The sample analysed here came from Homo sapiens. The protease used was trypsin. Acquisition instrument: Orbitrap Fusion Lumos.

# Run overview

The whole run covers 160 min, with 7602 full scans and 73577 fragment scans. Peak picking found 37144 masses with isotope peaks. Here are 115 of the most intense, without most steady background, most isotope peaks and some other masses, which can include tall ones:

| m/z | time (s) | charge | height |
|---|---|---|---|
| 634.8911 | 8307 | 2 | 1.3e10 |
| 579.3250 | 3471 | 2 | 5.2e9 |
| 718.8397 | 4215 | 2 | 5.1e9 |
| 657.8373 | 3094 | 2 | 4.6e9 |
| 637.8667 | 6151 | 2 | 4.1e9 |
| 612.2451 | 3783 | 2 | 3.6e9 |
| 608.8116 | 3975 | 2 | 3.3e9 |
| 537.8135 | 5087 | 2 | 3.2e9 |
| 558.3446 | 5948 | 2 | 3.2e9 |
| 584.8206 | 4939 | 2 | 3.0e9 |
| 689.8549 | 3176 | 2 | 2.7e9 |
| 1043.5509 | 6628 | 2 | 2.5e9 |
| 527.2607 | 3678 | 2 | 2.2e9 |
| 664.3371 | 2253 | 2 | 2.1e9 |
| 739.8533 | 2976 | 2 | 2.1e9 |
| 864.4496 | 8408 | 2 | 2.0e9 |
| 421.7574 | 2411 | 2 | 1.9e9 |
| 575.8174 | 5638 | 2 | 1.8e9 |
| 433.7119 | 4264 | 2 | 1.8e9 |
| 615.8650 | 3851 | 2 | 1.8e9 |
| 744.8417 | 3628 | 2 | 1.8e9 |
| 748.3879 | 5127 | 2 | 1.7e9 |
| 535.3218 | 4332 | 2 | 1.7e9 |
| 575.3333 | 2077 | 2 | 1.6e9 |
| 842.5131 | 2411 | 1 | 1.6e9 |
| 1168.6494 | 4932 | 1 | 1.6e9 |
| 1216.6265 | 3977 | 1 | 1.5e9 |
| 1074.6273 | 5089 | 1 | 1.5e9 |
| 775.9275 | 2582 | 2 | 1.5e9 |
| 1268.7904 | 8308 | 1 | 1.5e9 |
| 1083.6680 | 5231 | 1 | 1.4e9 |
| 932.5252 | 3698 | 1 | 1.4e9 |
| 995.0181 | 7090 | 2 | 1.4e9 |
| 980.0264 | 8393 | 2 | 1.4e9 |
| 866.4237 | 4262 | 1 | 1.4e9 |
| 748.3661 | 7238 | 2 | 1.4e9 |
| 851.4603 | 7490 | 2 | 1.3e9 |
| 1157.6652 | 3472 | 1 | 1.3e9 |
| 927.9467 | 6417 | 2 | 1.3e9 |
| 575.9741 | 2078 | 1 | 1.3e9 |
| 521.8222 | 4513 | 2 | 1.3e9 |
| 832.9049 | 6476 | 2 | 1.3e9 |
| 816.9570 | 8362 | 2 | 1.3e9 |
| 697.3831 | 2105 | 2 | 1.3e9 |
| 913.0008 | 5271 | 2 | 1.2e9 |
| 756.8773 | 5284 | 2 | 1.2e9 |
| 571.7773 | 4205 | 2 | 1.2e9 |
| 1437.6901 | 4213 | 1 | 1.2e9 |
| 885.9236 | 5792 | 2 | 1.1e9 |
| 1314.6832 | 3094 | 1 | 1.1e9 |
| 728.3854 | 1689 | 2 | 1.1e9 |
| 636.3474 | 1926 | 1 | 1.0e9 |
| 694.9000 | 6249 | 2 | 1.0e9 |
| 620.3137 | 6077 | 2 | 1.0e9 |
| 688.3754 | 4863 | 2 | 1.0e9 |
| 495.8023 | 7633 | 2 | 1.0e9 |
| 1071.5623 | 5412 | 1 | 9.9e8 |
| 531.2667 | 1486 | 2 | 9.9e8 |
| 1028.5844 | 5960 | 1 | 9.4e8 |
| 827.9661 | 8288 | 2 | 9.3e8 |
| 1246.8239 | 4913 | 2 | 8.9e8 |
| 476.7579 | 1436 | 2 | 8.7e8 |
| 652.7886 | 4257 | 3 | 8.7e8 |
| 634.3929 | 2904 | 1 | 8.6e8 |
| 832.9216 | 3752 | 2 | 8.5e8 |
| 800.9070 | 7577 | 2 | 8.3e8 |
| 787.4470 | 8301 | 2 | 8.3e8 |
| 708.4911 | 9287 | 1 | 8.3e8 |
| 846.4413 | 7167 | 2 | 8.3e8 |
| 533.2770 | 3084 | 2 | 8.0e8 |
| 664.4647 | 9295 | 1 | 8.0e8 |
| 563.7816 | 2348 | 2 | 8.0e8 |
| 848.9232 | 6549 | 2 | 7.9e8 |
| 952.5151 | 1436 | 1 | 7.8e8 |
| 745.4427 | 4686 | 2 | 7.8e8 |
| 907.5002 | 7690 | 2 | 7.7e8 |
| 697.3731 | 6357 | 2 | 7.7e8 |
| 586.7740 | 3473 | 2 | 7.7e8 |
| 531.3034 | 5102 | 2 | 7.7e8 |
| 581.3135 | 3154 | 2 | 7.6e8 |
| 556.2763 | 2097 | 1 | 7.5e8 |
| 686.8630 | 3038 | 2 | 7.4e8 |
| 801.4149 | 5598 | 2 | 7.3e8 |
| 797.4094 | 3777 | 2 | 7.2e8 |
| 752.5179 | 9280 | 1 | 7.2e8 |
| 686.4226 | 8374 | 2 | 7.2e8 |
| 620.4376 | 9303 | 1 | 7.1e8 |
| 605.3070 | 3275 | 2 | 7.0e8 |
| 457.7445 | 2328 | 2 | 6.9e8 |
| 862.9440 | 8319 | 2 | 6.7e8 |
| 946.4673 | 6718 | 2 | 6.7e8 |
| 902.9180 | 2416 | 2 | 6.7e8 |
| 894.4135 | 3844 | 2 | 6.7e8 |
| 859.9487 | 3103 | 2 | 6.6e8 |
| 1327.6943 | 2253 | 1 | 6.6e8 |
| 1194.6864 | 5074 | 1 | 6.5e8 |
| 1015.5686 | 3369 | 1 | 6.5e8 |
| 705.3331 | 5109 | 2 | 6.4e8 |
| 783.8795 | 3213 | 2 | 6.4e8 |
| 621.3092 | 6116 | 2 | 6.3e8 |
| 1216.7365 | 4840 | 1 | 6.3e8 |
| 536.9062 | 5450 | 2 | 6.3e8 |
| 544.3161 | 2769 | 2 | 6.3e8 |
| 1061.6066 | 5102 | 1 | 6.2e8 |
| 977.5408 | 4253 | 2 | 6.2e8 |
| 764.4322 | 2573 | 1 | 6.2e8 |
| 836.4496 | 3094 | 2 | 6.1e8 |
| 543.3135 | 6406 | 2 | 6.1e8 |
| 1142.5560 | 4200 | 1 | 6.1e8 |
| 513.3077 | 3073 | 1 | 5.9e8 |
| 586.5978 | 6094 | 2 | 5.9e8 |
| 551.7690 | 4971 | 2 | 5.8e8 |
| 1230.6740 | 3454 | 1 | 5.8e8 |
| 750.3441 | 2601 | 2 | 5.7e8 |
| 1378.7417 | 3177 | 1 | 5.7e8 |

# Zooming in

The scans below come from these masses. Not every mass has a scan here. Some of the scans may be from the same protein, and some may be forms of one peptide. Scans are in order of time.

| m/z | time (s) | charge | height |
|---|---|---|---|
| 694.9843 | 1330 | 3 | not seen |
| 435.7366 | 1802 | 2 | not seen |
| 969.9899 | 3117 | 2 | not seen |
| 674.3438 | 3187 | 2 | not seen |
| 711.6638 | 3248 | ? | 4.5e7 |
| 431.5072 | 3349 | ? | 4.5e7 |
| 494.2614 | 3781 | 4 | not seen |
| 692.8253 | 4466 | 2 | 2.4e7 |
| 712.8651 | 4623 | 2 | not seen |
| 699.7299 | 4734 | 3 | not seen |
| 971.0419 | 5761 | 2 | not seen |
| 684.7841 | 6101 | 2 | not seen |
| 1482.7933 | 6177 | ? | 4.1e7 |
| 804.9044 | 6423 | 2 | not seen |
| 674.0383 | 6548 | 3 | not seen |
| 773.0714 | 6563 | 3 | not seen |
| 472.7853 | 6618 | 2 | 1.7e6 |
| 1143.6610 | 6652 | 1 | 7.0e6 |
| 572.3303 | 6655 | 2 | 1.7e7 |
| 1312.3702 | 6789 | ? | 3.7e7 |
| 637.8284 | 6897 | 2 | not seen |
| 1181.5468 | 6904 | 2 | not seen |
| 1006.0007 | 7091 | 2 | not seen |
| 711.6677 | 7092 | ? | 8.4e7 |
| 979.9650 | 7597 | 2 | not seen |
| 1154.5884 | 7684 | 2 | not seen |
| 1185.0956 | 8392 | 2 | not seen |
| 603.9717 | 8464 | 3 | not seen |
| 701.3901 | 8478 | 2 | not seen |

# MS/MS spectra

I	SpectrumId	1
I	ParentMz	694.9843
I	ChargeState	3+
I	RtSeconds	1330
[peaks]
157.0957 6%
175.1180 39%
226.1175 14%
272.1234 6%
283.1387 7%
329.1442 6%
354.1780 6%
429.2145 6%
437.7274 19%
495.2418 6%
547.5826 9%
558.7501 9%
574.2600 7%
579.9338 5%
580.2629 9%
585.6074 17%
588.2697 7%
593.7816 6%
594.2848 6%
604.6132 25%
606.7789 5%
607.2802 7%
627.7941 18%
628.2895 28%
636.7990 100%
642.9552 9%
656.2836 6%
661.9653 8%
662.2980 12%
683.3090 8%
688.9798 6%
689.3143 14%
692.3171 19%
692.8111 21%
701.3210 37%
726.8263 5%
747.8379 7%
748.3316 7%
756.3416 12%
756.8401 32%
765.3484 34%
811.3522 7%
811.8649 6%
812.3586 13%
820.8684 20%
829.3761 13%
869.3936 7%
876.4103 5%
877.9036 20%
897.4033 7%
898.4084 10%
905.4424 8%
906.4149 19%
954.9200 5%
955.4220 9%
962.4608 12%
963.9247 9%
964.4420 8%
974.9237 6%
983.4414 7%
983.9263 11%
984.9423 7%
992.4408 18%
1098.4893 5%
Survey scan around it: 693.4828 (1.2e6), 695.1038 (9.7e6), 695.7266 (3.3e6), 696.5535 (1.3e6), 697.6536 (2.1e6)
Peptide call: VGDGPQQEPGEDEERRER
How sure: secure, 99%
Also possible: -
Assigned peaks: 157.0957 b2, 175.1180 y1, 226.1175 int. PQ, 272.1234 b3, 283.1387 int. GPQ, 329.1442 b4, 354.1780 int. PQQ, 429.2145 y6-NH3++, 437.7274 y6++, 495.2418 y7++, 588.2697 y9++, 604.6132 y15+++, 627.7941 y10-H2O++, 628.2895 y10-NH3++, 636.7990 y10++, 642.9552 y16+++, 661.9653 y17+++, 662.2980 y17+++ M+1, 688.9798 p-H2O+++, 689.3143 p-NH3+++, 692.3171 y11-H2O++, 692.8111 y11-NH3++, 701.3210 y11++, 756.3416 y12-H2O++, 756.8401 y12-NH3++, 765.3484 y12++, 811.3522 b8, 820.8684 y13-NH3++, 829.3761 y13++, 869.3936 y14-NH3++, 877.9036 y14++, 897.4033 y15-H2O++, 906.4149 y15++, 954.9200 b17++, 955.4220 y16-NH3++, 963.9247 y16++, 983.4414 y17-H2O++, 983.9263 y17-NH3++, 992.4408 y17++

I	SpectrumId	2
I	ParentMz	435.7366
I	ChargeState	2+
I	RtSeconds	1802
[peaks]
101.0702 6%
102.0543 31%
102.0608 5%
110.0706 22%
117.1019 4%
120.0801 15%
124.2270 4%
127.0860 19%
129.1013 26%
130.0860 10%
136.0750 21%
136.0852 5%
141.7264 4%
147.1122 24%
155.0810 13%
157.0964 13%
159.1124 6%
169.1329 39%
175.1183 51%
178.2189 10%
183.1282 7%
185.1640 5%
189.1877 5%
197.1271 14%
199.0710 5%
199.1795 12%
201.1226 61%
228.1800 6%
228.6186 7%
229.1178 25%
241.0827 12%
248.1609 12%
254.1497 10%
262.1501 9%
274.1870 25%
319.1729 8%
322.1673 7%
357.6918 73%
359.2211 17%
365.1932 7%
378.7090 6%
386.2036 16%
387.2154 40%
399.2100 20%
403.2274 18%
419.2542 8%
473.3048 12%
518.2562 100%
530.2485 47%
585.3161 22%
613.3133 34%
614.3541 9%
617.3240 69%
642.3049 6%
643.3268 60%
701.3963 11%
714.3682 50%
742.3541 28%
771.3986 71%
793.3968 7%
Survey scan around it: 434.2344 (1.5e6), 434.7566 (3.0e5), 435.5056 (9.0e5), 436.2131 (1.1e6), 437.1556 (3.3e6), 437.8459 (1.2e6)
Peptide call: VGPVDEVR
How sure: secure, 99%
Also possible: -
Assigned peaks: 102.0543 imm(E), 127.0860 int. GP-CO, 129.1013 a2, 155.0810 int. GP, 157.0964 b2, 169.1329 int. PV-CO, 175.1183 y1, 197.1271 int. PV, 201.1226 int. EV-CO, 229.1178 int. EV, 254.1497 b3, 274.1870 y2, 357.6918 y6++, 386.2036 y7++, 403.2274 y3, 518.2562 y4, 617.3240 y5, 771.3986 y7

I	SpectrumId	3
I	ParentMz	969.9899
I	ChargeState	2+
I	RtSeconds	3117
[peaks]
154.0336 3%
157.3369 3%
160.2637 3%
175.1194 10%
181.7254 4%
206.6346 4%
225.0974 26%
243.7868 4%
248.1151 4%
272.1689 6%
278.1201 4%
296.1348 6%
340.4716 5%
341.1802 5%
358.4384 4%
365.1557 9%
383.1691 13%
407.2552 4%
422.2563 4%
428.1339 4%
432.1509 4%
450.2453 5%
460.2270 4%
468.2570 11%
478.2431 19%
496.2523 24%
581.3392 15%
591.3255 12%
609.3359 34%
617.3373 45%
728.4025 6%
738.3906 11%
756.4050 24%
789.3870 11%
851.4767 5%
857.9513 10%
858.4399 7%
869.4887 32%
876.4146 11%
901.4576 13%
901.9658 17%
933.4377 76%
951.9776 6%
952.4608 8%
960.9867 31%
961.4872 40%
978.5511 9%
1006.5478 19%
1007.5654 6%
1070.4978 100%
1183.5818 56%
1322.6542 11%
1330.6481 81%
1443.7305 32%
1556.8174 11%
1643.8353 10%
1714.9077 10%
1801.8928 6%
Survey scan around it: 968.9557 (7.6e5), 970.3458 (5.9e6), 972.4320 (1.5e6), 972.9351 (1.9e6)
Peptide call: HSASLIFLHGSGDSGQGLR
How sure: secure, 99%
Also possible: -
Assigned peaks: 175.1194 y1, 225.0974 b2, 296.1348 b3, 365.1557 b4-H2O, 383.1691 b4, 468.2570 a5, 478.2431 b5-H2O, 496.2523 b5, 581.3392 a6, 591.3255 b6-H2O, 609.3359 b6, 617.3373 y6, 738.3906 b7-H2O, 756.4050 b7, 789.3870 y8, 851.4767 b8-H2O, 857.9513 y17++, 869.4887 b8, 876.4146 y9, 901.4576 y18++, 901.9658 y18++ M+1, 933.4377 y10, 960.9867 p-H2O++, 961.4872 p-NH3++, 978.5511 a9, 1006.5478 b9, 1070.4978 y11, 1183.5818 y12, 1322.6542 b13, 1330.6481 y13, 1443.7305 y14, 1556.8174 y15, 1643.8353 y16, 1714.9077 y17

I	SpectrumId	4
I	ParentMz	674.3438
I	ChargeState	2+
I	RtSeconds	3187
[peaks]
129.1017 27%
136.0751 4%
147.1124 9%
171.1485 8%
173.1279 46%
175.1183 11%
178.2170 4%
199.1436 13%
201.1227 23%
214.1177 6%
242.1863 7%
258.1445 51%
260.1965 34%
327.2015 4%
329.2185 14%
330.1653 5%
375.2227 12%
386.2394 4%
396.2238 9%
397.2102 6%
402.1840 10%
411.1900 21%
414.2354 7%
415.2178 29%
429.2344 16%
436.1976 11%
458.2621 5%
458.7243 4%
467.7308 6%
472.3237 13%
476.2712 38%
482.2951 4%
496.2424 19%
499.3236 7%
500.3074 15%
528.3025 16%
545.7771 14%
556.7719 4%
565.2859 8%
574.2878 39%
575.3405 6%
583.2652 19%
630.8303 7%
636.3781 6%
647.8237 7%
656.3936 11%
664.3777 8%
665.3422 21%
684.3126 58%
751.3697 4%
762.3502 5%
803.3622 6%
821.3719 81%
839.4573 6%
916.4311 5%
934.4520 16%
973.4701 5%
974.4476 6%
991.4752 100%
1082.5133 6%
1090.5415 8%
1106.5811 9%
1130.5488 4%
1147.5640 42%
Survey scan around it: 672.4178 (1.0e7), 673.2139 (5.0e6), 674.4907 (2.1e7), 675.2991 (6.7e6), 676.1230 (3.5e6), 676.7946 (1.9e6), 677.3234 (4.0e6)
Peptide call: SLGVGLHTFC[+57.0215]TR
How sure: secure, 99%
Also possible: -
Assigned peaks: 173.1279 a2, 175.1183 y1, 201.1227 b2, 214.1177 int. GVG, 258.1445 b3, 327.2015 int. LGVG, 386.2394 a5, 396.2238 b5-H2O, 402.1840 y6-H2O++, 411.1900 y6++, 414.2354 b5, 436.1976 y3, 458.7243 y7-H2O++, 467.7308 y7++, 496.2424 y8++, 545.7771 y9++, 565.2859 y10-H2O++, 574.2878 y10++, 583.2652 y4, 630.8303 y11++, 636.3781 a7, 664.3777 b7, 665.3422 p-H2O++, 684.3126 y5, 803.3622 y6-H2O, 821.3719 y6, 934.4520 y7, 973.4701 y8-H2O, 974.4476 y8-NH3, 991.4752 y8, 1090.5415 y9, 1130.5488 y10-NH3, 1147.5640 y10

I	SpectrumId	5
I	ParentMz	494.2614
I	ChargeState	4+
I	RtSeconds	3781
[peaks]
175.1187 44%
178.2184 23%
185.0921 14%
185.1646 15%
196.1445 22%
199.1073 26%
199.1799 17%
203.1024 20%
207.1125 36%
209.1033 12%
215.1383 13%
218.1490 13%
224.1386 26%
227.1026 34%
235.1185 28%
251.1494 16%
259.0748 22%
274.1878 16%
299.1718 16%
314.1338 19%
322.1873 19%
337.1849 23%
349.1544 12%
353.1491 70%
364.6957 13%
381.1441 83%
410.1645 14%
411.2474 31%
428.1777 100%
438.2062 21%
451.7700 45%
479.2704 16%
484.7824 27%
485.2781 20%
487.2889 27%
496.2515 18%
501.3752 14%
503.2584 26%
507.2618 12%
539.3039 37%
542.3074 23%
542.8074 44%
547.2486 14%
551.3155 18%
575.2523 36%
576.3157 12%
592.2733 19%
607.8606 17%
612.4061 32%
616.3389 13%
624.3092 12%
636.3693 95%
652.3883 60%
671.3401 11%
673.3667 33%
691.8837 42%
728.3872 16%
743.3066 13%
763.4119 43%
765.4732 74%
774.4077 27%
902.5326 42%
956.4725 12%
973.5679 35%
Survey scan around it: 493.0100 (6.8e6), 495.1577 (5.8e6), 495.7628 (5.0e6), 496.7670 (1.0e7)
Peptide call: PESNFQGLQAHLLQHVR
How sure: secure, 99%
Also possible: -
Assigned peaks: 175.1187 y1, 199.1073 a2, 209.1033 int. AH, 227.1026 b2, 251.1494 int. HL, 274.1878 y2, 299.1718 int. QGL, 314.1338 b3, 322.1873 int. AHL, 410.1645 b4-H2O, 411.2474 y3, 428.1777 b4, 451.7700 y7++, 487.2889 y8++, 539.3039 y4, 542.8074 y9-NH3++, 547.2486 a5, 551.3155 y9++, 575.2523 b5, 607.8606 y10++, 636.3693 y11++, 652.3883 y5, 691.8837 y12-NH3++, 743.3066 b7-NH3, 765.4732 y6, 902.5326 y7, 973.5679 y8

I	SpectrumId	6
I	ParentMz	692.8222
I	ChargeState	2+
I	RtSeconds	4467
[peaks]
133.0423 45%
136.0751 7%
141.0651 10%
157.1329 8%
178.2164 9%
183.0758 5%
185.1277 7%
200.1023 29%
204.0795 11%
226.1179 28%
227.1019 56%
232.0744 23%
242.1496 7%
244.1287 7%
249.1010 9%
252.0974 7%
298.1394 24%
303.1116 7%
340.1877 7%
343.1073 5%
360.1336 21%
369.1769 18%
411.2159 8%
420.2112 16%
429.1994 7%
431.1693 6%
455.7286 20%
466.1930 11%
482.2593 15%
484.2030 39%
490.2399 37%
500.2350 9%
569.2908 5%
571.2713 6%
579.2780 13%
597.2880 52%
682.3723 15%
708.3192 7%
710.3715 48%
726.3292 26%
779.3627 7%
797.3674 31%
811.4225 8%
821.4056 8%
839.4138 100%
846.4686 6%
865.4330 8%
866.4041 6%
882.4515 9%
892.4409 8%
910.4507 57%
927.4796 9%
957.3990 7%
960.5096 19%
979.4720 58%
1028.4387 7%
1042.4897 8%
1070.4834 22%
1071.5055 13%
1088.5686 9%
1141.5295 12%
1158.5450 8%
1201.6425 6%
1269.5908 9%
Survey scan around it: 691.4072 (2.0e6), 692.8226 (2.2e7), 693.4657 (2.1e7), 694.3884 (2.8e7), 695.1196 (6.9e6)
Peptide call: LPEAADLEAC[+57.0215]AQP
How sure: probable, 95%
Also possible: -
Assigned peaks: 133.0423 imm(C(cam)), 200.1023 int. AQ, 204.0795 int. AC[+57.0215]-CO, 226.1179 y2-H2O, 227.1019 y2-NH3, 232.0744 int. AC[+57.0215], 244.1287 y2, 298.1394 y3-NH3, 303.1116 int. AC[+57.0215]A, 340.1877 b3, 360.1336 int. C[+57.0215]AQ, 369.1769 int. PEAA, 429.1994 int. ADLE, 431.1693 int. AC[+57.0215]AQ, 482.2593 b5, 484.2030 int. PEAAD, 569.2908 a6, 579.2780 b6-H2O, 597.2880 b6, 682.3723 a7, 710.3715 b7, 811.4225 a8, 821.4056 b8-H2O, 839.4138 b8, 882.4515 a9, 892.4409 b9-H2O, 910.4507 b9, 957.3990 y9-NH3, 1028.4387 y10-NH3, 1042.4897 a10, 1070.4834 b10, 1141.5295 b11, 1269.5908 b12

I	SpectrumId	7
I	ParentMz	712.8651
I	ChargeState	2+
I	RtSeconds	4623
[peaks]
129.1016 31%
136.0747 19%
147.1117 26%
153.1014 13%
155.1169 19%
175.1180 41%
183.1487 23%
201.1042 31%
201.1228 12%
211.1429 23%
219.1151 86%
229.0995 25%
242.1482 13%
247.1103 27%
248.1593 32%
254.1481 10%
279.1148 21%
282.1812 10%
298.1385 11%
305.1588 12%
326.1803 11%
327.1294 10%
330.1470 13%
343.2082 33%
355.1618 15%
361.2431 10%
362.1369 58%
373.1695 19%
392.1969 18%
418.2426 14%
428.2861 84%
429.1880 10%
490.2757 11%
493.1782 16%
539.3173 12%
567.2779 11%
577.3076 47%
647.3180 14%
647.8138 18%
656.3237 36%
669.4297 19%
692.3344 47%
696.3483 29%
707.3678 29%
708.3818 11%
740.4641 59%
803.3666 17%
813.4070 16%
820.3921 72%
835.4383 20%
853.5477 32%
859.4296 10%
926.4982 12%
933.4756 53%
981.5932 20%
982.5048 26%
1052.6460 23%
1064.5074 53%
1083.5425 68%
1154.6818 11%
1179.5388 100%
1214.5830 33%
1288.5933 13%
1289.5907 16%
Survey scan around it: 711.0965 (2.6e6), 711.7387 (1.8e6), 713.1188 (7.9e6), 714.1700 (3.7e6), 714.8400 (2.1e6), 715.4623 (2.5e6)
Peptide call: LPMTFQSC[+57.0215]VITK
How sure: secure, 99%
Also possible: -
Assigned peaks: 129.1016 y1-H2O, 147.1117 y1, 183.1487 a2, 211.1429 b2, 248.1593 y2, 330.1470 int. PMT, 361.2431 y3, 647.3180 y11-H2O++, 647.8138 y11-NH3++, 656.3237 y11++, 707.3678 y6, 835.4383 y7, 982.5048 y8, 1083.5425 y9, 1214.5830 y10

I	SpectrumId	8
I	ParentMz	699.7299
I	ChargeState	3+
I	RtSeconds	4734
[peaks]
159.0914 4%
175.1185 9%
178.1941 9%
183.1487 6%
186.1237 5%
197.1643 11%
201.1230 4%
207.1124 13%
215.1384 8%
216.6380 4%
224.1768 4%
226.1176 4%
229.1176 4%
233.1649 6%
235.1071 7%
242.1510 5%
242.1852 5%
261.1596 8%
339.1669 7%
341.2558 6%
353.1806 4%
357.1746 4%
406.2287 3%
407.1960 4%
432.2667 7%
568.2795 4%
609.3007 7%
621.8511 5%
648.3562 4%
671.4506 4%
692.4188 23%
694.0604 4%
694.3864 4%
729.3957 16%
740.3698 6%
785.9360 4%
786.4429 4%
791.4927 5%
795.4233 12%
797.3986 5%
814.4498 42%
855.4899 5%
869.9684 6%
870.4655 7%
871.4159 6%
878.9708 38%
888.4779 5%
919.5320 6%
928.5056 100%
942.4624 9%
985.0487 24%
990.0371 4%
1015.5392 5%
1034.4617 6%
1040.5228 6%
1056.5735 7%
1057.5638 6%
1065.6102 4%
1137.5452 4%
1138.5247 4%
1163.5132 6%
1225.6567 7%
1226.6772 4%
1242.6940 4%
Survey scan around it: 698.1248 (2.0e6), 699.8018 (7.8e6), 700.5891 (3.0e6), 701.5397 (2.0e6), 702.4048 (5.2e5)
Peptide call: KIVEGISQPIWLVSDTRR
How sure: secure, 99%
Also possible: -
Assigned peaks: 159.0914 imm(W), 175.1185 y1, 201.1230 int. IS, 216.6380 y3++, 224.1768 b2-H2O, 226.1176 int. QP, 229.1176 int. VE, 242.1852 b2, 341.2558 b3, 432.2667 y3, 621.8511 y10++, 694.0604 p-NH3+++, 729.3957 y12++, 785.9360 y13++, 786.4429 y13++ M+1, 814.4498 y14++, 855.4899 b8, 869.9684 y15-H2O++, 870.4655 y15-NH3++, 878.9708 y15++, 928.5056 y16++, 985.0487 y17++, 1015.5392 y8-NH3, 1225.6567 y10-NH3, 1242.6940 y10

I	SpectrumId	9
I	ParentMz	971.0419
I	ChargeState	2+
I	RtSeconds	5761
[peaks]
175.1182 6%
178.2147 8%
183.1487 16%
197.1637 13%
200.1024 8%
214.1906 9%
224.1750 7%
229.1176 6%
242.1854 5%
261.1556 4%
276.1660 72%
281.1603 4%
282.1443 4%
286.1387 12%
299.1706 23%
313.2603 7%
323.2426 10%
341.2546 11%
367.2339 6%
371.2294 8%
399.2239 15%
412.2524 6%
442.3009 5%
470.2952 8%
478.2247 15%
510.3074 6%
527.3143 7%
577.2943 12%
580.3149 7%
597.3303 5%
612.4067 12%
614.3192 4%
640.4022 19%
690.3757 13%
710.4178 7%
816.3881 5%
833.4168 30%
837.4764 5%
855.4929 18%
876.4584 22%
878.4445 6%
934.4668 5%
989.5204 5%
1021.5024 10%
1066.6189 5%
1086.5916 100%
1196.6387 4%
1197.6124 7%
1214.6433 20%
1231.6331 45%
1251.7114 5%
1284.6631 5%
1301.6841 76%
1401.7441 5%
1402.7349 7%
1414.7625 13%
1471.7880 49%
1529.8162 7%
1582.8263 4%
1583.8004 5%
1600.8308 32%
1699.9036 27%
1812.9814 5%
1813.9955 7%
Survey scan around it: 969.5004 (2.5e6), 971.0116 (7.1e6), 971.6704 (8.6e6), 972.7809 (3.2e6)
Against scan 8, this peptide measures about 156.10 Da lighter. The peaks in common include that scan's b2, b3, b8 and y1. Moved by the same mass: that scan's y3 to 276.1660 (y2 here), y10 to 1086.5916 (y9 here).
Peptide call: KIVEGISQPIWLVSDTR
How sure: secure, 99%
Also possible: -
Assigned peaks: 175.1182 y1, 214.1906 a2, 224.1750 b2-H2O, 229.1176 int. VE, 242.1854 b2, 276.1660 y2, 286.1387 int. VEG, 313.2603 a3, 323.2426 b3-H2O, 341.2546 b3, 399.2239 int. IVEG, 442.3009 a4, 470.2952 b4, 478.2247 y4, 510.3074 int. PIWL, 527.3143 b5, 577.2943 y5, 612.4067 a6, 640.4022 b6, 690.3757 y6, 837.4764 b8-H2O, 855.4929 b8, 876.4584 y7, 1086.5916 y9, 1196.6387 y10-H2O, 1197.6124 y10-NH3, 1214.6433 y10, 1251.7114 b11, 1284.6631 y11-NH3, 1301.6841 y11, 1414.7625 y12, 1471.7880 y13, 1582.8263 y14-H2O, 1583.8004 y14-NH3, 1600.8308 y14, 1699.9036 y15, 1812.9814 y16, 1813.9955 y16 M+1
Likely also present: QAVLGAGLPISTPC[+57.0215]TTINK (2+), giving 200.1024 b2, 261.1556 y2, 299.1706 b3, 412.2524 b4, 597.3303 b7, 710.4178 b8, 833.4168 y7, 934.4668 y8, 1021.5024 y9, 1231.6331 y11, 1401.7441 y13

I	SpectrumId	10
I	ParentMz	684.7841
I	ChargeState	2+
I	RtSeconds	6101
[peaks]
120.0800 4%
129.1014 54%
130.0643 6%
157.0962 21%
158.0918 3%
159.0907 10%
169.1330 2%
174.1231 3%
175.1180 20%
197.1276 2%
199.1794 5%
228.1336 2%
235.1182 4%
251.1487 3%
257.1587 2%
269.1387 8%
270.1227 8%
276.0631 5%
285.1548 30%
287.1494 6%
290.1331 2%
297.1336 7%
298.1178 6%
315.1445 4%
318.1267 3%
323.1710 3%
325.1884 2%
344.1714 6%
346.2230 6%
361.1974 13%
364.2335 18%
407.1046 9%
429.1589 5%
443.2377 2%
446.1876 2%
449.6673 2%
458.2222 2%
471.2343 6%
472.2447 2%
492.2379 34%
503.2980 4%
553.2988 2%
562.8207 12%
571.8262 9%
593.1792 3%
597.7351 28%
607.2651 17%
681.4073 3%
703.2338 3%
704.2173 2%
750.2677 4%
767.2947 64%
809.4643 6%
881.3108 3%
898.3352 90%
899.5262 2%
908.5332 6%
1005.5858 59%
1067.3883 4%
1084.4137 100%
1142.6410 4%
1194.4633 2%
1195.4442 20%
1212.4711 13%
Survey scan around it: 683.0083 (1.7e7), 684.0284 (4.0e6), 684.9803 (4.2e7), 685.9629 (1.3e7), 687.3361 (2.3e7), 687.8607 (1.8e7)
Peptide call: GVQWMC[+57.0215]DMWR
How sure: secure, 99%
Also possible: -
Assigned peaks: 129.1014 a2, 157.0962 b2, 158.0918 y1-NH3, 159.0907 imm(W), 175.1180 y1, 228.1336 int. VQ, 257.1587 a3, 276.0631 int. C[+57.0215]D, 285.1548 b3, 287.1494 int. QW-CO, 290.1331 int. WM-CO, 315.1445 int. QW, 318.1267 int. WM, 344.1714 y2-NH3, 361.1974 y2, 407.1046 int. MC[+57.0215]D, 443.2377 a4, 446.1876 int. QWM, 449.6673 y6++, 471.2343 b4, 492.2379 y3, 593.1792 int. WMC[+57.0215]D, 597.7351 y8-H2O++, 607.2651 y4, 750.2677 y5-NH3, 767.2947 y5, 881.3108 y6-NH3, 898.3352 y6, 1067.3883 y7-NH3, 1084.4137 y7, 1195.4442 y8-NH3, 1212.4711 y8

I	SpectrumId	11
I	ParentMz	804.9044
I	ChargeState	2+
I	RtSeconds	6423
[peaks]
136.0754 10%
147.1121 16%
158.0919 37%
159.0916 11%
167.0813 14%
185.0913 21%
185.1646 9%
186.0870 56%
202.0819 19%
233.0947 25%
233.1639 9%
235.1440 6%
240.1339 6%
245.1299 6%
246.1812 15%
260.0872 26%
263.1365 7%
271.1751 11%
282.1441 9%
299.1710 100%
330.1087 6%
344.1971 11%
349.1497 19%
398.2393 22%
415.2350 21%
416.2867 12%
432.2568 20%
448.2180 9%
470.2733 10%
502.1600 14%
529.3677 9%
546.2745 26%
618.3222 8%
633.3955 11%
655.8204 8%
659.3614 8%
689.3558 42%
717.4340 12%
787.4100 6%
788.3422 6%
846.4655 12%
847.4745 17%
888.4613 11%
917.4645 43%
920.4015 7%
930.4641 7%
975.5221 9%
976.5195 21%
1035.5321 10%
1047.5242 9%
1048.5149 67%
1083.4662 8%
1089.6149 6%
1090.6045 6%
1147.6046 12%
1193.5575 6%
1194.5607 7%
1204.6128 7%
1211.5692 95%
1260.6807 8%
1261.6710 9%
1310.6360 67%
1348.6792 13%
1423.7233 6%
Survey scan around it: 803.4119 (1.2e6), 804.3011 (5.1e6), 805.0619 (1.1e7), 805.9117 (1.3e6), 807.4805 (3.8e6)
Peptide call: NAIVYMIDAADREK
How sure: secure, 99%
Also possible: -
Assigned peaks: 136.0754 imm(Y), 147.1121 y1, 158.0919 a2, 186.0870 b2, 235.1440 int. VY-CO, 245.1299 int. MI, 263.1365 int. VY, 271.1751 a3, 282.1441 b3-NH3, 299.1710 b3, 398.2393 b4, 415.2350 y3-NH3, 432.2568 y3, 618.3222 y5, 655.8204 y11++, 689.3558 y6, 787.4100 b7-H2O, 917.4645 y8, 1048.5149 y9, 1193.5575 y10-H2O, 1194.5607 y10-H2O M+1, 1211.5692 y10, 1310.6360 y11, 1423.7233 y12

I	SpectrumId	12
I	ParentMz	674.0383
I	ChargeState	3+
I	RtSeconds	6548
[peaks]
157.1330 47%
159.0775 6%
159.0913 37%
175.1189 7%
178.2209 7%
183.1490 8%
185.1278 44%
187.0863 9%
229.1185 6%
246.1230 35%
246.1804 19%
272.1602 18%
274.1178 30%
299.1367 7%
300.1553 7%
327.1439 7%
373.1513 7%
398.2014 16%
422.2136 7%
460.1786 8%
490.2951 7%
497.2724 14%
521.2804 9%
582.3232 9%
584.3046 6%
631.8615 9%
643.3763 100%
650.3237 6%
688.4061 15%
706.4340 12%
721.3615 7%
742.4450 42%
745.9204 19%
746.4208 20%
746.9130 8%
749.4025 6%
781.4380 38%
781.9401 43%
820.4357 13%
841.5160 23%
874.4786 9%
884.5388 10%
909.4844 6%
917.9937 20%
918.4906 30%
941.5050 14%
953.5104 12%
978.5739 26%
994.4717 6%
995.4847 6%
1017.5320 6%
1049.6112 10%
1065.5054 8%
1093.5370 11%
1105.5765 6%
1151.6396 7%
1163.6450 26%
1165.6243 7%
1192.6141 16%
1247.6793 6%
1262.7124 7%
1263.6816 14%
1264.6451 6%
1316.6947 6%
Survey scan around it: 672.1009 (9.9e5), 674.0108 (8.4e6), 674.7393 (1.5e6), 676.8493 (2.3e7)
Peptide call: no peptide assigned
A peptide near this m/z would explain some peaks: IASWADLVNAHVVPGSGVVK (3+), giving 185.1278 b2, 246.1804 y2, 272.1602 b3, 643.3763 y7, 742.4450 y8, 841.5160 y9, 978.5739 y10, 1049.6112 y11

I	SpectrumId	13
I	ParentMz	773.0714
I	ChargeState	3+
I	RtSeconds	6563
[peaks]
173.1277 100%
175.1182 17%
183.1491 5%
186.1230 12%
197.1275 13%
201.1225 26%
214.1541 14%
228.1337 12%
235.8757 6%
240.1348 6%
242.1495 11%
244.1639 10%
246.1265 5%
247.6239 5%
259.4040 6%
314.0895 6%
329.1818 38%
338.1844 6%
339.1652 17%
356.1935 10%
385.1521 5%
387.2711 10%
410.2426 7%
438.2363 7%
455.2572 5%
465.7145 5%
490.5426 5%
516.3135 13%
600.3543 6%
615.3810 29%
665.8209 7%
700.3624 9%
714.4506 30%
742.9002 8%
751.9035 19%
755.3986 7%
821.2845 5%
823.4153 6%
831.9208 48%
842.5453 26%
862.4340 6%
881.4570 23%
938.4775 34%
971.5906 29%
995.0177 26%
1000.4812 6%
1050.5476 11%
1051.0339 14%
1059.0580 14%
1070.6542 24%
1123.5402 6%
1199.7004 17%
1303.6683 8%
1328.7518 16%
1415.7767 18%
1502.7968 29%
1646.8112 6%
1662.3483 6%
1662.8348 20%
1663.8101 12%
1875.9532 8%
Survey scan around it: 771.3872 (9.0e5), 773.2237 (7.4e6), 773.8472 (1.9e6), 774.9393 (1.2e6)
Peptide call: TVQLNVC[+57.0215]SSEEVEKVVEIVR
How sure: secure, 99%
Also possible: -
Assigned peaks: 173.1277 a2, 175.1182 y1, 201.1225 b2, 214.1541 int. QL-CO, 228.1337 int. VQ, 242.1495 int. QL, 329.1818 b3, 356.1935 int. QLN, 387.2711 y3, 516.3135 y4, 600.3543 y10++, 615.3810 y5, 714.4506 y6, 742.9002 y13-H2O++, 751.9035 y13++, 823.4153 y14-NH3++, 831.9208 y14++, 842.5453 y7, 881.4570 y15++, 938.4775 y16++, 971.5906 y8, 995.0177 y17++, 1059.0580 y18++, 1070.6542 y9, 1199.7004 y10, 1328.7518 y11, 1415.7767 y12, 1502.7968 y13, 1662.8348 y14, 1875.9532 y16

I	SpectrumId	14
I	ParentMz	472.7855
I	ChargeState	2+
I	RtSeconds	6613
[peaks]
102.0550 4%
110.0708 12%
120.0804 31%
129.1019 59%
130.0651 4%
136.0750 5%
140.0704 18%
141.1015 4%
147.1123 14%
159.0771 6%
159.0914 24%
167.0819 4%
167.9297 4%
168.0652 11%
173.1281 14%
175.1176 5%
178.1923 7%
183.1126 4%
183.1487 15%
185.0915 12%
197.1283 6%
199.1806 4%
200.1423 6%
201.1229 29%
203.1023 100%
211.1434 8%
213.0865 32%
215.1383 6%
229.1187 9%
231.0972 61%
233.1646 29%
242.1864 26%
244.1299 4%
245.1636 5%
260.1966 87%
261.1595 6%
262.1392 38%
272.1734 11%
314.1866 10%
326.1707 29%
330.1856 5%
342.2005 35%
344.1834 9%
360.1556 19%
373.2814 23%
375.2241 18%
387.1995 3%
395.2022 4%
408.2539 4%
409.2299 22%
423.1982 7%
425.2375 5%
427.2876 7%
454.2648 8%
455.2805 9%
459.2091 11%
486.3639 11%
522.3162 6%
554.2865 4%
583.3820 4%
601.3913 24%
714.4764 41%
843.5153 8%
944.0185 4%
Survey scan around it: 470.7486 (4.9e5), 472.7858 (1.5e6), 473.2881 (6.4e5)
Peptide call: TELDILKL
How sure: secure, 99%
Also possible: -
Assigned peaks: 102.0550 imm(E), 201.1229 int. LD-CO, 203.1023 a2, 213.0865 b2-H2O, 229.1187 int. LD, 231.0972 b2, 242.1864 y2-H2O, 260.1966 y2, 326.1707 b3-H2O, 342.2005 int. LDI, 344.1834 b3, 373.2814 y3, 459.2091 b4, 486.3639 y4, 554.2865 b5-H2O, 583.3820 y5-H2O, 601.3913 y5, 714.4764 y6, 843.5153 y7

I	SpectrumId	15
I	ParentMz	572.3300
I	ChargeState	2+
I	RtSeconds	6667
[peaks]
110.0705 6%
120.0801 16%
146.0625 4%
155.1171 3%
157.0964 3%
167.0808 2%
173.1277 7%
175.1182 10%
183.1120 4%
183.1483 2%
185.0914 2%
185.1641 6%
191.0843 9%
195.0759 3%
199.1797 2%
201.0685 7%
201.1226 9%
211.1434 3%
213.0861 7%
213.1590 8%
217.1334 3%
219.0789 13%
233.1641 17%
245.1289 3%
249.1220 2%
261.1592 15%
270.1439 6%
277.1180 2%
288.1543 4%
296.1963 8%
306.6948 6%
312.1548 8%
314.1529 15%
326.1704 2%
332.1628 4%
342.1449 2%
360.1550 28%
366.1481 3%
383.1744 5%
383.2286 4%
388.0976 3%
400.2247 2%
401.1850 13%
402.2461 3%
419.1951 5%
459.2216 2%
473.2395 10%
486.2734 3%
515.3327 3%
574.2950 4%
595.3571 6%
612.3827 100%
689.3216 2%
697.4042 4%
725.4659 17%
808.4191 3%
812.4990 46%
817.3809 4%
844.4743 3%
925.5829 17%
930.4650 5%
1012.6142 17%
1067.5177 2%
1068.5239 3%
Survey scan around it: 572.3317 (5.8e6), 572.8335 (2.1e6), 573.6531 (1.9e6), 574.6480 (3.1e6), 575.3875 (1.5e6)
Peptide call: MSLSLPLINR
How sure: secure, 99%
Also possible: -
Assigned peaks: 173.1277 int. SL-CO, 175.1182 y1, 183.1120 int. SL-H2O, 183.1483 int. LP-CO, 191.0843 a2, 201.0685 b2-H2O, 201.1226 int. SL, 211.1434 int. LP, 219.0789 b2, 270.1439 int. SLS-H2O, 288.1543 int. SLS, 306.6948 y5++, 314.1529 b3-H2O, 332.1628 b3, 401.1850 b4-H2O, 402.2461 y3, 419.1951 b4, 515.3327 y4, 595.3571 y5-NH3, 612.3827 y5, 725.4659 y6, 812.4990 y7, 925.5829 y8, 1012.6142 y9

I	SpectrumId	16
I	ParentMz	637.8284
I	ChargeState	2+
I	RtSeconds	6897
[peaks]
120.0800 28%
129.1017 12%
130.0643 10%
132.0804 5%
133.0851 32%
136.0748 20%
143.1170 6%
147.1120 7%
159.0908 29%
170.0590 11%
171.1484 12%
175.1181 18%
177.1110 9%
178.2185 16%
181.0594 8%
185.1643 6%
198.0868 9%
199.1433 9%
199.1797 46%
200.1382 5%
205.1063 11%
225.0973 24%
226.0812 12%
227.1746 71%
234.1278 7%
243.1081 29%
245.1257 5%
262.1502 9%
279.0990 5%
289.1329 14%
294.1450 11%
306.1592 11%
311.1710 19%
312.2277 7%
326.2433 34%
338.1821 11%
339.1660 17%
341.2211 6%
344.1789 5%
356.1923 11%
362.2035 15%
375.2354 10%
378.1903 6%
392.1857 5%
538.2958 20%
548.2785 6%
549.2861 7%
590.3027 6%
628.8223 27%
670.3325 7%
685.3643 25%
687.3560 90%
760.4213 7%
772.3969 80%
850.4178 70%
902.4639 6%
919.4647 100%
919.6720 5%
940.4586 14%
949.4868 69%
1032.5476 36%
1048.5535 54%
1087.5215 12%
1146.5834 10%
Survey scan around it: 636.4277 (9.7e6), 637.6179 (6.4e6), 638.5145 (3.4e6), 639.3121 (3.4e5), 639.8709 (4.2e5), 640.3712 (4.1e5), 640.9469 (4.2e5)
Peptide call: QNIFSFYLSR
How sure: secure, 99%
Also possible: -
Assigned peaks: 120.0800 imm(F), 136.0748 imm(Y), 175.1181 y1, 225.0973 b2-H2O, 226.0812 b2-NH3, 243.1081 b2, 245.1257 y2-NH3, 262.1502 y2, 338.1821 b3-H2O, 339.1660 b3-NH3, 356.1923 b3, 375.2354 y3, 378.1903 y6-NH3++, 538.2958 y4, 628.8223 p-H2O++, 685.3643 y5, 772.3969 y6, 919.4647 y7, 1032.5476 y8, 1146.5834 y9

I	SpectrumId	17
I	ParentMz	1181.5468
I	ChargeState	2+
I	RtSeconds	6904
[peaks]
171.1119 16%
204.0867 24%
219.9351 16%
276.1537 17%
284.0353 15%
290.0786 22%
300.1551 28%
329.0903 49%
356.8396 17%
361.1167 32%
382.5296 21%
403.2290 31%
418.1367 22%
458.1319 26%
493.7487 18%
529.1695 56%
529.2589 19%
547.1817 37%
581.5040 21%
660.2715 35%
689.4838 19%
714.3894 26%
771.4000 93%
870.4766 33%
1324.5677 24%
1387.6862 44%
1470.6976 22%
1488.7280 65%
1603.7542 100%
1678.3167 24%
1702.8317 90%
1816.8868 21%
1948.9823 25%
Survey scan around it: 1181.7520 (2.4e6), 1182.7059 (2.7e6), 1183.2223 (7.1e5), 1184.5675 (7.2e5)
Peptide call: EGC[+57.0215]EAIVDTGTS[+27.9949]LMVGPVDEVR
How sure: outside chance, 25%
Also possible: EGC[+57.0215]EAIVDTGT[+27.9949]SLMVGPVDEVR (outside chance, 10%)
Assigned peaks (best match): 290.0786 int. C[+57.0215]E, 329.0903 b3-H2O, 361.1167 int. C[+57.0215]EA, 403.2290 y3, 418.1367 int. GC[+57.0215]EA, 458.1319 b4-H2O, 529.1695 b5-H2O, 547.1817 b5, 660.2715 b6, 714.3894 y6, 771.4000 y7, 870.4766 y8, 1387.6862 y13, 1470.6976 y14-H2O, 1488.7280 y14, 1603.7542 y15, 1702.8317 y16

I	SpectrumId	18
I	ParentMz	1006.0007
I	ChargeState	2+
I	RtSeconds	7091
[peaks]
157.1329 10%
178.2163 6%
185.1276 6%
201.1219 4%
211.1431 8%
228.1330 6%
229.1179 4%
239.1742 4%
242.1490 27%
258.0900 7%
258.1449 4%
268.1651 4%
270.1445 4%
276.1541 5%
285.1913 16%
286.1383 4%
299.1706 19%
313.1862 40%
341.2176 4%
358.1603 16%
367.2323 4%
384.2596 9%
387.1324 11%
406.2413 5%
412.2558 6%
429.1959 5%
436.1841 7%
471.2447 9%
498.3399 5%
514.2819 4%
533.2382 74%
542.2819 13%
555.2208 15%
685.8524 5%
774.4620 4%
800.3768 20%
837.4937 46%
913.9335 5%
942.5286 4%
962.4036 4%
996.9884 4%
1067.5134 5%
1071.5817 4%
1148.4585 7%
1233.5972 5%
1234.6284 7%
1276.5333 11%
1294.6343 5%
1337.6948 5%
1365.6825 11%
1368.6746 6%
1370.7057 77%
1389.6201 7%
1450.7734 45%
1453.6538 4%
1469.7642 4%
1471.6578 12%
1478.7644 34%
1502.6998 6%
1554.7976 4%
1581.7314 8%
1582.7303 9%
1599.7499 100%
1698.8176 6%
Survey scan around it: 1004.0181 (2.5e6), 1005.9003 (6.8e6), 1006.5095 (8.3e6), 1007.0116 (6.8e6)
Peptide call: AIGAVPLIQGEYMIPC[+57.0215]EK with a sodium ion in place of a proton (+21.982 Da) (unlocalised)
How sure: probable, 90%
Also possible: -
Assigned peaks: 157.1329 a2, 185.1276 b2, 211.1431 int. PL, 228.1330 int. GAV, 242.1490 b3, 258.0900 int. PC[+57.0215], 258.1449 y2-H2O, 268.1651 int. AVP, 276.1541 y2, 285.1913 a4, 299.1706 int. IQG, 313.1862 b4, 341.2176 int. IGAV, 384.2596 a5, 387.1324 int. PC[+57.0215]E, 412.2558 b5, 436.1841 y3, 533.2382 y4, 800.3768 y13++, 913.9335 y16++, 996.9884 p-H2O++, 1071.5817 b11, 1148.4585 y9, 1234.6284 b12, 1276.5333 y10, 1337.6948 a13, 1365.6825 b13, 1389.6201 y11, 1450.7734 a14, 1478.7644 b14, 1502.6998 y12, 1581.7314 y13-H2O, 1582.7303 y13-NH3, 1599.7499 y13, 1698.8176 y14

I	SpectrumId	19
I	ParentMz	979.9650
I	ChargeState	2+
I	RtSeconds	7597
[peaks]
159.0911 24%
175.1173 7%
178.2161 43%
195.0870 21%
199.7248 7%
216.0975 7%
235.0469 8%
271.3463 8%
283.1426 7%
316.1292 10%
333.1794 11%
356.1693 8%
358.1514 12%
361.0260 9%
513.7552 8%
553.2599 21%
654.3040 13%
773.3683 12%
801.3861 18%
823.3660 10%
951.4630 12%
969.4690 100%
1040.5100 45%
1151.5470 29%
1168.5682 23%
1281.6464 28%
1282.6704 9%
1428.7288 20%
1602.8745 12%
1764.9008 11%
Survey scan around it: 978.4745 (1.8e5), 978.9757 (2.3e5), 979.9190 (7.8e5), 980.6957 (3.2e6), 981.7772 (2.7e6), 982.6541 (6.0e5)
Peptide call: GGTWEFLQAPAFTGYGEK
How sure: secure, 99%
Also possible: -
Assigned peaks: 159.0911 imm(W), 216.0975 b3, 316.1292 int. WE, 333.1794 y3, 553.2599 y5, 654.3040 y6, 773.3683 b7-H2O, 801.3861 y7, 951.4630 y17++, 969.4690 y9, 1040.5100 y10, 1151.5470 y11-NH3, 1168.5682 y11, 1281.6464 y12, 1428.7288 y13

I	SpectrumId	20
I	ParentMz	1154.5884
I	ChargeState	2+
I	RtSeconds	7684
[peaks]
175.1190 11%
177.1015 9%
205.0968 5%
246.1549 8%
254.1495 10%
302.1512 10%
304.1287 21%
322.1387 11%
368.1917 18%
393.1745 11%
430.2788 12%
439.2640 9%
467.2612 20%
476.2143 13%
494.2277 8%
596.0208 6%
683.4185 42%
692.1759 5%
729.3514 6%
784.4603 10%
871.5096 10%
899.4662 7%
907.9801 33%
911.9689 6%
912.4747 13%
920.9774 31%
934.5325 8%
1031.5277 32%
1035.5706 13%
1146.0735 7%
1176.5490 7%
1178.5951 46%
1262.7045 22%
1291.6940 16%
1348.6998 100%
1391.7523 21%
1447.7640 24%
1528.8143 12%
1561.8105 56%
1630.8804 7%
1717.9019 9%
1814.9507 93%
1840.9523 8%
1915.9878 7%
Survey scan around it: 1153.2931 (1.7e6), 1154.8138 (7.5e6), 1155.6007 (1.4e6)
Peptide call: SSFATPGVNVGLFC[+57.0215]STPGVALAR
How sure: secure, 99%
Also possible: -
Assigned peaks: 175.1190 y1, 246.1549 y2, 254.1495 int. PGV, 304.1287 b3-H2O, 322.1387 b3, 368.1917 int. PGVN, 393.1745 b4, 430.2788 y4, 467.2612 int. PGVNV, 476.2143 b5-H2O, 494.2277 b5, 683.4185 y7, 729.3514 b8-H2O, 784.4603 y8, 899.4662 y18-NH3++, 907.9801 y18++, 1031.5277 y10, 1146.0735 p-NH3++, 1178.5951 y11, 1348.6998 y13, 1447.7640 y14, 1561.8105 y15, 1717.9019 y17, 1814.9507 y18, 1915.9878 y19

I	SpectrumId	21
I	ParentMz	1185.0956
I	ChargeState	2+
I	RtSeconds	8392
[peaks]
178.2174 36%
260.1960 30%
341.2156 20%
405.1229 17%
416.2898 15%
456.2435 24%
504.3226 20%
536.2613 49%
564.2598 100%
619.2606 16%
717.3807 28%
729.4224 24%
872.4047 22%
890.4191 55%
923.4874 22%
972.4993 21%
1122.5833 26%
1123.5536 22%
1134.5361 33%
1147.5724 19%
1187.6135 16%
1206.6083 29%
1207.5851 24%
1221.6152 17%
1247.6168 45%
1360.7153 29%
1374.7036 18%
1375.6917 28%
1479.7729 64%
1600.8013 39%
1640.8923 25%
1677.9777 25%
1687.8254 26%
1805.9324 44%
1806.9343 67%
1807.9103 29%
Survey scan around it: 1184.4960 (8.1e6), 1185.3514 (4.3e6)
Peptide call: C[+39.9949]IAVHPTQPFILTSSDDMLIK
How sure: outside chance, 35%
Also possible: -
Assigned peaks: 260.1960 y2, 405.1229 int. SSDD, 504.3226 y4, 536.2613 a5, 564.2598 b5, 872.4047 b8-H2O, 890.4191 b8, 1122.5833 y10, 1134.5361 b10, 1247.6168 b11, 1360.7153 b12, 1479.7729 y13, 1805.9324 y16, 1806.9343 y16 M+1

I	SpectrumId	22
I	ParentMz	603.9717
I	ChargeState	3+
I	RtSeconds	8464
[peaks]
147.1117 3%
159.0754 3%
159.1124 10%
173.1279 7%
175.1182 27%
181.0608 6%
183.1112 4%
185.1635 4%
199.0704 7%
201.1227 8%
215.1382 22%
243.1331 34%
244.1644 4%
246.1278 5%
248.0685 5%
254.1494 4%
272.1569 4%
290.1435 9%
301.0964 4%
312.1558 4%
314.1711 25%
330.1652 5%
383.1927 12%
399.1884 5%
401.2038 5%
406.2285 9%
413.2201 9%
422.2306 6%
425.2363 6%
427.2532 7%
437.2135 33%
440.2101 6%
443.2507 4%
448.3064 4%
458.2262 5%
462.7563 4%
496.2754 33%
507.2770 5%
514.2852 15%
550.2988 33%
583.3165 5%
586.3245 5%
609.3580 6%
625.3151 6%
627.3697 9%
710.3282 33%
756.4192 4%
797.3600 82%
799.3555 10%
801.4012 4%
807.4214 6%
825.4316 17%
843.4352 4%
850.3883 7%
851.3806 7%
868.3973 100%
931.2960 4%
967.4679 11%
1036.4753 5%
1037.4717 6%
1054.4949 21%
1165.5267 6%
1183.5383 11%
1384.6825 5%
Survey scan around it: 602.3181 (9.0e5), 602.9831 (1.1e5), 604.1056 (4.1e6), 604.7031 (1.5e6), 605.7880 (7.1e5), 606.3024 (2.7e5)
Peptide call: IEALSIESVASC[+57.0215]LFDR
How sure: secure, 99%
Also possible: -
Assigned peaks: 159.0754 int. AS, 173.1279 int. LS-CO, 175.1182 y1, 183.1112 int. LS-H2O, 201.1227 int. LS, 215.1382 a2, 243.1331 b2, 248.0685 int. SC[+57.0215], 290.1435 y2, 312.1558 int. SIE-H2O, 314.1711 b3, 330.1652 int. SIE, 399.1884 y6++, 401.2038 int. EALS, 427.2532 b4, 437.2135 y3, 443.2507 int. LSIE, 496.2754 b5-H2O, 514.2852 b5, 550.2988 y4, 609.3580 b6-H2O, 627.3697 b6, 710.3282 y5, 756.4192 b7, 797.3600 y6, 825.4316 b8-H2O, 843.4352 b8, 850.3883 y7-H2O, 851.3806 y7-NH3, 868.3973 y7, 967.4679 y8, 1036.4753 y9-H2O, 1037.4717 y9-NH3, 1054.4949 y9, 1165.5267 y10-H2O, 1183.5383 y10

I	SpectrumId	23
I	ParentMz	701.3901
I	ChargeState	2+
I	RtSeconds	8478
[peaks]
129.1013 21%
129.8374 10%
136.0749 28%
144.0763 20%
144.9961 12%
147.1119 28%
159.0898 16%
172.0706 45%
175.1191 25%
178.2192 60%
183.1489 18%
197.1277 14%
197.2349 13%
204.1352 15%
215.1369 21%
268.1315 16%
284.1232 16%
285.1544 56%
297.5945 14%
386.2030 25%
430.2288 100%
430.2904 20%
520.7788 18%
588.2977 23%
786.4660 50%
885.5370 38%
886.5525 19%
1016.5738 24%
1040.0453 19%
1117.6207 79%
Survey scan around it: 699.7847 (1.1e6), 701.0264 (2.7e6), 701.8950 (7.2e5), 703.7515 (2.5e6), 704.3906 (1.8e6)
Peptide call: NGLTMVVQELLGK
How sure: secure, 99%
Also possible: -
Assigned peaks: 129.1013 y1-H2O, 144.0763 a2, 147.1119 y1, 172.0706 b2, 197.1277 int. LT-H2O, 204.1352 y2, 215.1369 int. LT, 285.1544 b3, 386.2030 b4, 786.4660 y7, 885.5370 y8, 1016.5738 y9, 1117.6207 y10

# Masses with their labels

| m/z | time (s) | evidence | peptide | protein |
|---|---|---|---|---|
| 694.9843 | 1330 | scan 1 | VGDGPQQEPGEDEERRER | CLIC6 |
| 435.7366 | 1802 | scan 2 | VGPVDEVR | CTSD |
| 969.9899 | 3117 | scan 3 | HSASLIFLHGSGDSGQGLR | LYPLAL1 |
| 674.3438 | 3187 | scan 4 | SLGVGLHTFC[+57.0215]TR | SLCO1A2 |
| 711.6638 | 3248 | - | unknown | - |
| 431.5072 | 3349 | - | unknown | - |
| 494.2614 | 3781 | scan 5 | PESNFQGLQAHLLQHVR | H6PD |
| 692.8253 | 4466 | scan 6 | LPEAADLEAC[+57.0215]AQP | MFRP |
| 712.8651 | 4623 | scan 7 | LPMTFQSC[+57.0215]VITK | THSD7A |
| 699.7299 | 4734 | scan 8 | KIVEGISQPIWLVSDTRR | PMVK |
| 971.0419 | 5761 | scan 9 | KIVEGISQPIWLVSDTR | PMVK |
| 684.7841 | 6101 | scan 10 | GVQWMC[+57.0215]DMWR | MFRP |
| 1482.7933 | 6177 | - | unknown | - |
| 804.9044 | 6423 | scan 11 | NAIVYMIDAADREK | ARL8B |
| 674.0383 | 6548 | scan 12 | unknown | - |
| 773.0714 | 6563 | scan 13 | TVQLNVC[+57.0215]SSEEVEKVVEIVR | BDH1 |
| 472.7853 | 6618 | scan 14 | TELDILKL | LYPLAL1 |
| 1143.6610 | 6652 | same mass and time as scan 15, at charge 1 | MSLSLPLINR | H6PD |
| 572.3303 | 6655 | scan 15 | MSLSLPLINR | H6PD |
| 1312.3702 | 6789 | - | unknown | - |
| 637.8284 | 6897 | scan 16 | QNIFSFYLSR | CTSD |
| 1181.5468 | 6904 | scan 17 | EGC[+57.0215]EAIVDTGTS[+27.9949]LMVGPVDEVR (only a guess) | CTSD, if the peptide is right |
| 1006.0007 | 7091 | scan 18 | AIGAVPLIQGEYMIPC[+57.0215]EK with a sodium ion in place of a proton (+21.982 Da); the site is not settled | CTSD |
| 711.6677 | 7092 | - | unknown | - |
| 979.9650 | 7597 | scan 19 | GGTWEFLQAPAFTGYGEK | SORL1 |
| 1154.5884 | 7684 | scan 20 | SSFATPGVNVGLFC[+57.0215]STPGVALAR | ECHDC3 |
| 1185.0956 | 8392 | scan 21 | C[+39.9949]IAVHPTQPFILTSSDDMLIK (only a guess) | COPB2, if the peptide is right |
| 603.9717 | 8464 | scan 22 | IEALSIESVASC[+57.0215]LFDR | MFRP |
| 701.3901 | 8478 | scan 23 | NGLTMVVQELLGK | ANKRD28 |

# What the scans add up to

- Scans 2, 16 and 18: 3 peptides of Cathepsin D (CTSD, P07339). These scans cover residues 226-235, 302-309 and 314-331 of its 412 residues. Scan 17 may belong here too.
- Scans 3 and 14: 2 peptides of Lysophospholipase-like protein 1 (LYPLAL1, Q5VWZ2). These scans cover residues 20-38 and 216-223 of its 237 residues.
- Scans 5 and 15: 2 peptides of GDH/6PGL endoplasmic bifunctional protein (H6PD, O95479). These scans cover residues 629-645 and 729-738 of its 791 residues.
- Scans 6, 10 and 22: 3 peptides of Membrane frizzled-related protein (MFRP, Q9BY79). These scans cover residues 186-201, 435-444 and 567-579 of its 579 residues.
- Scans 8 and 9: 2 peptides of Phosphomevalonate kinase (PMVK, Q15126). These scans cover residues 94-111 of its 192 residues.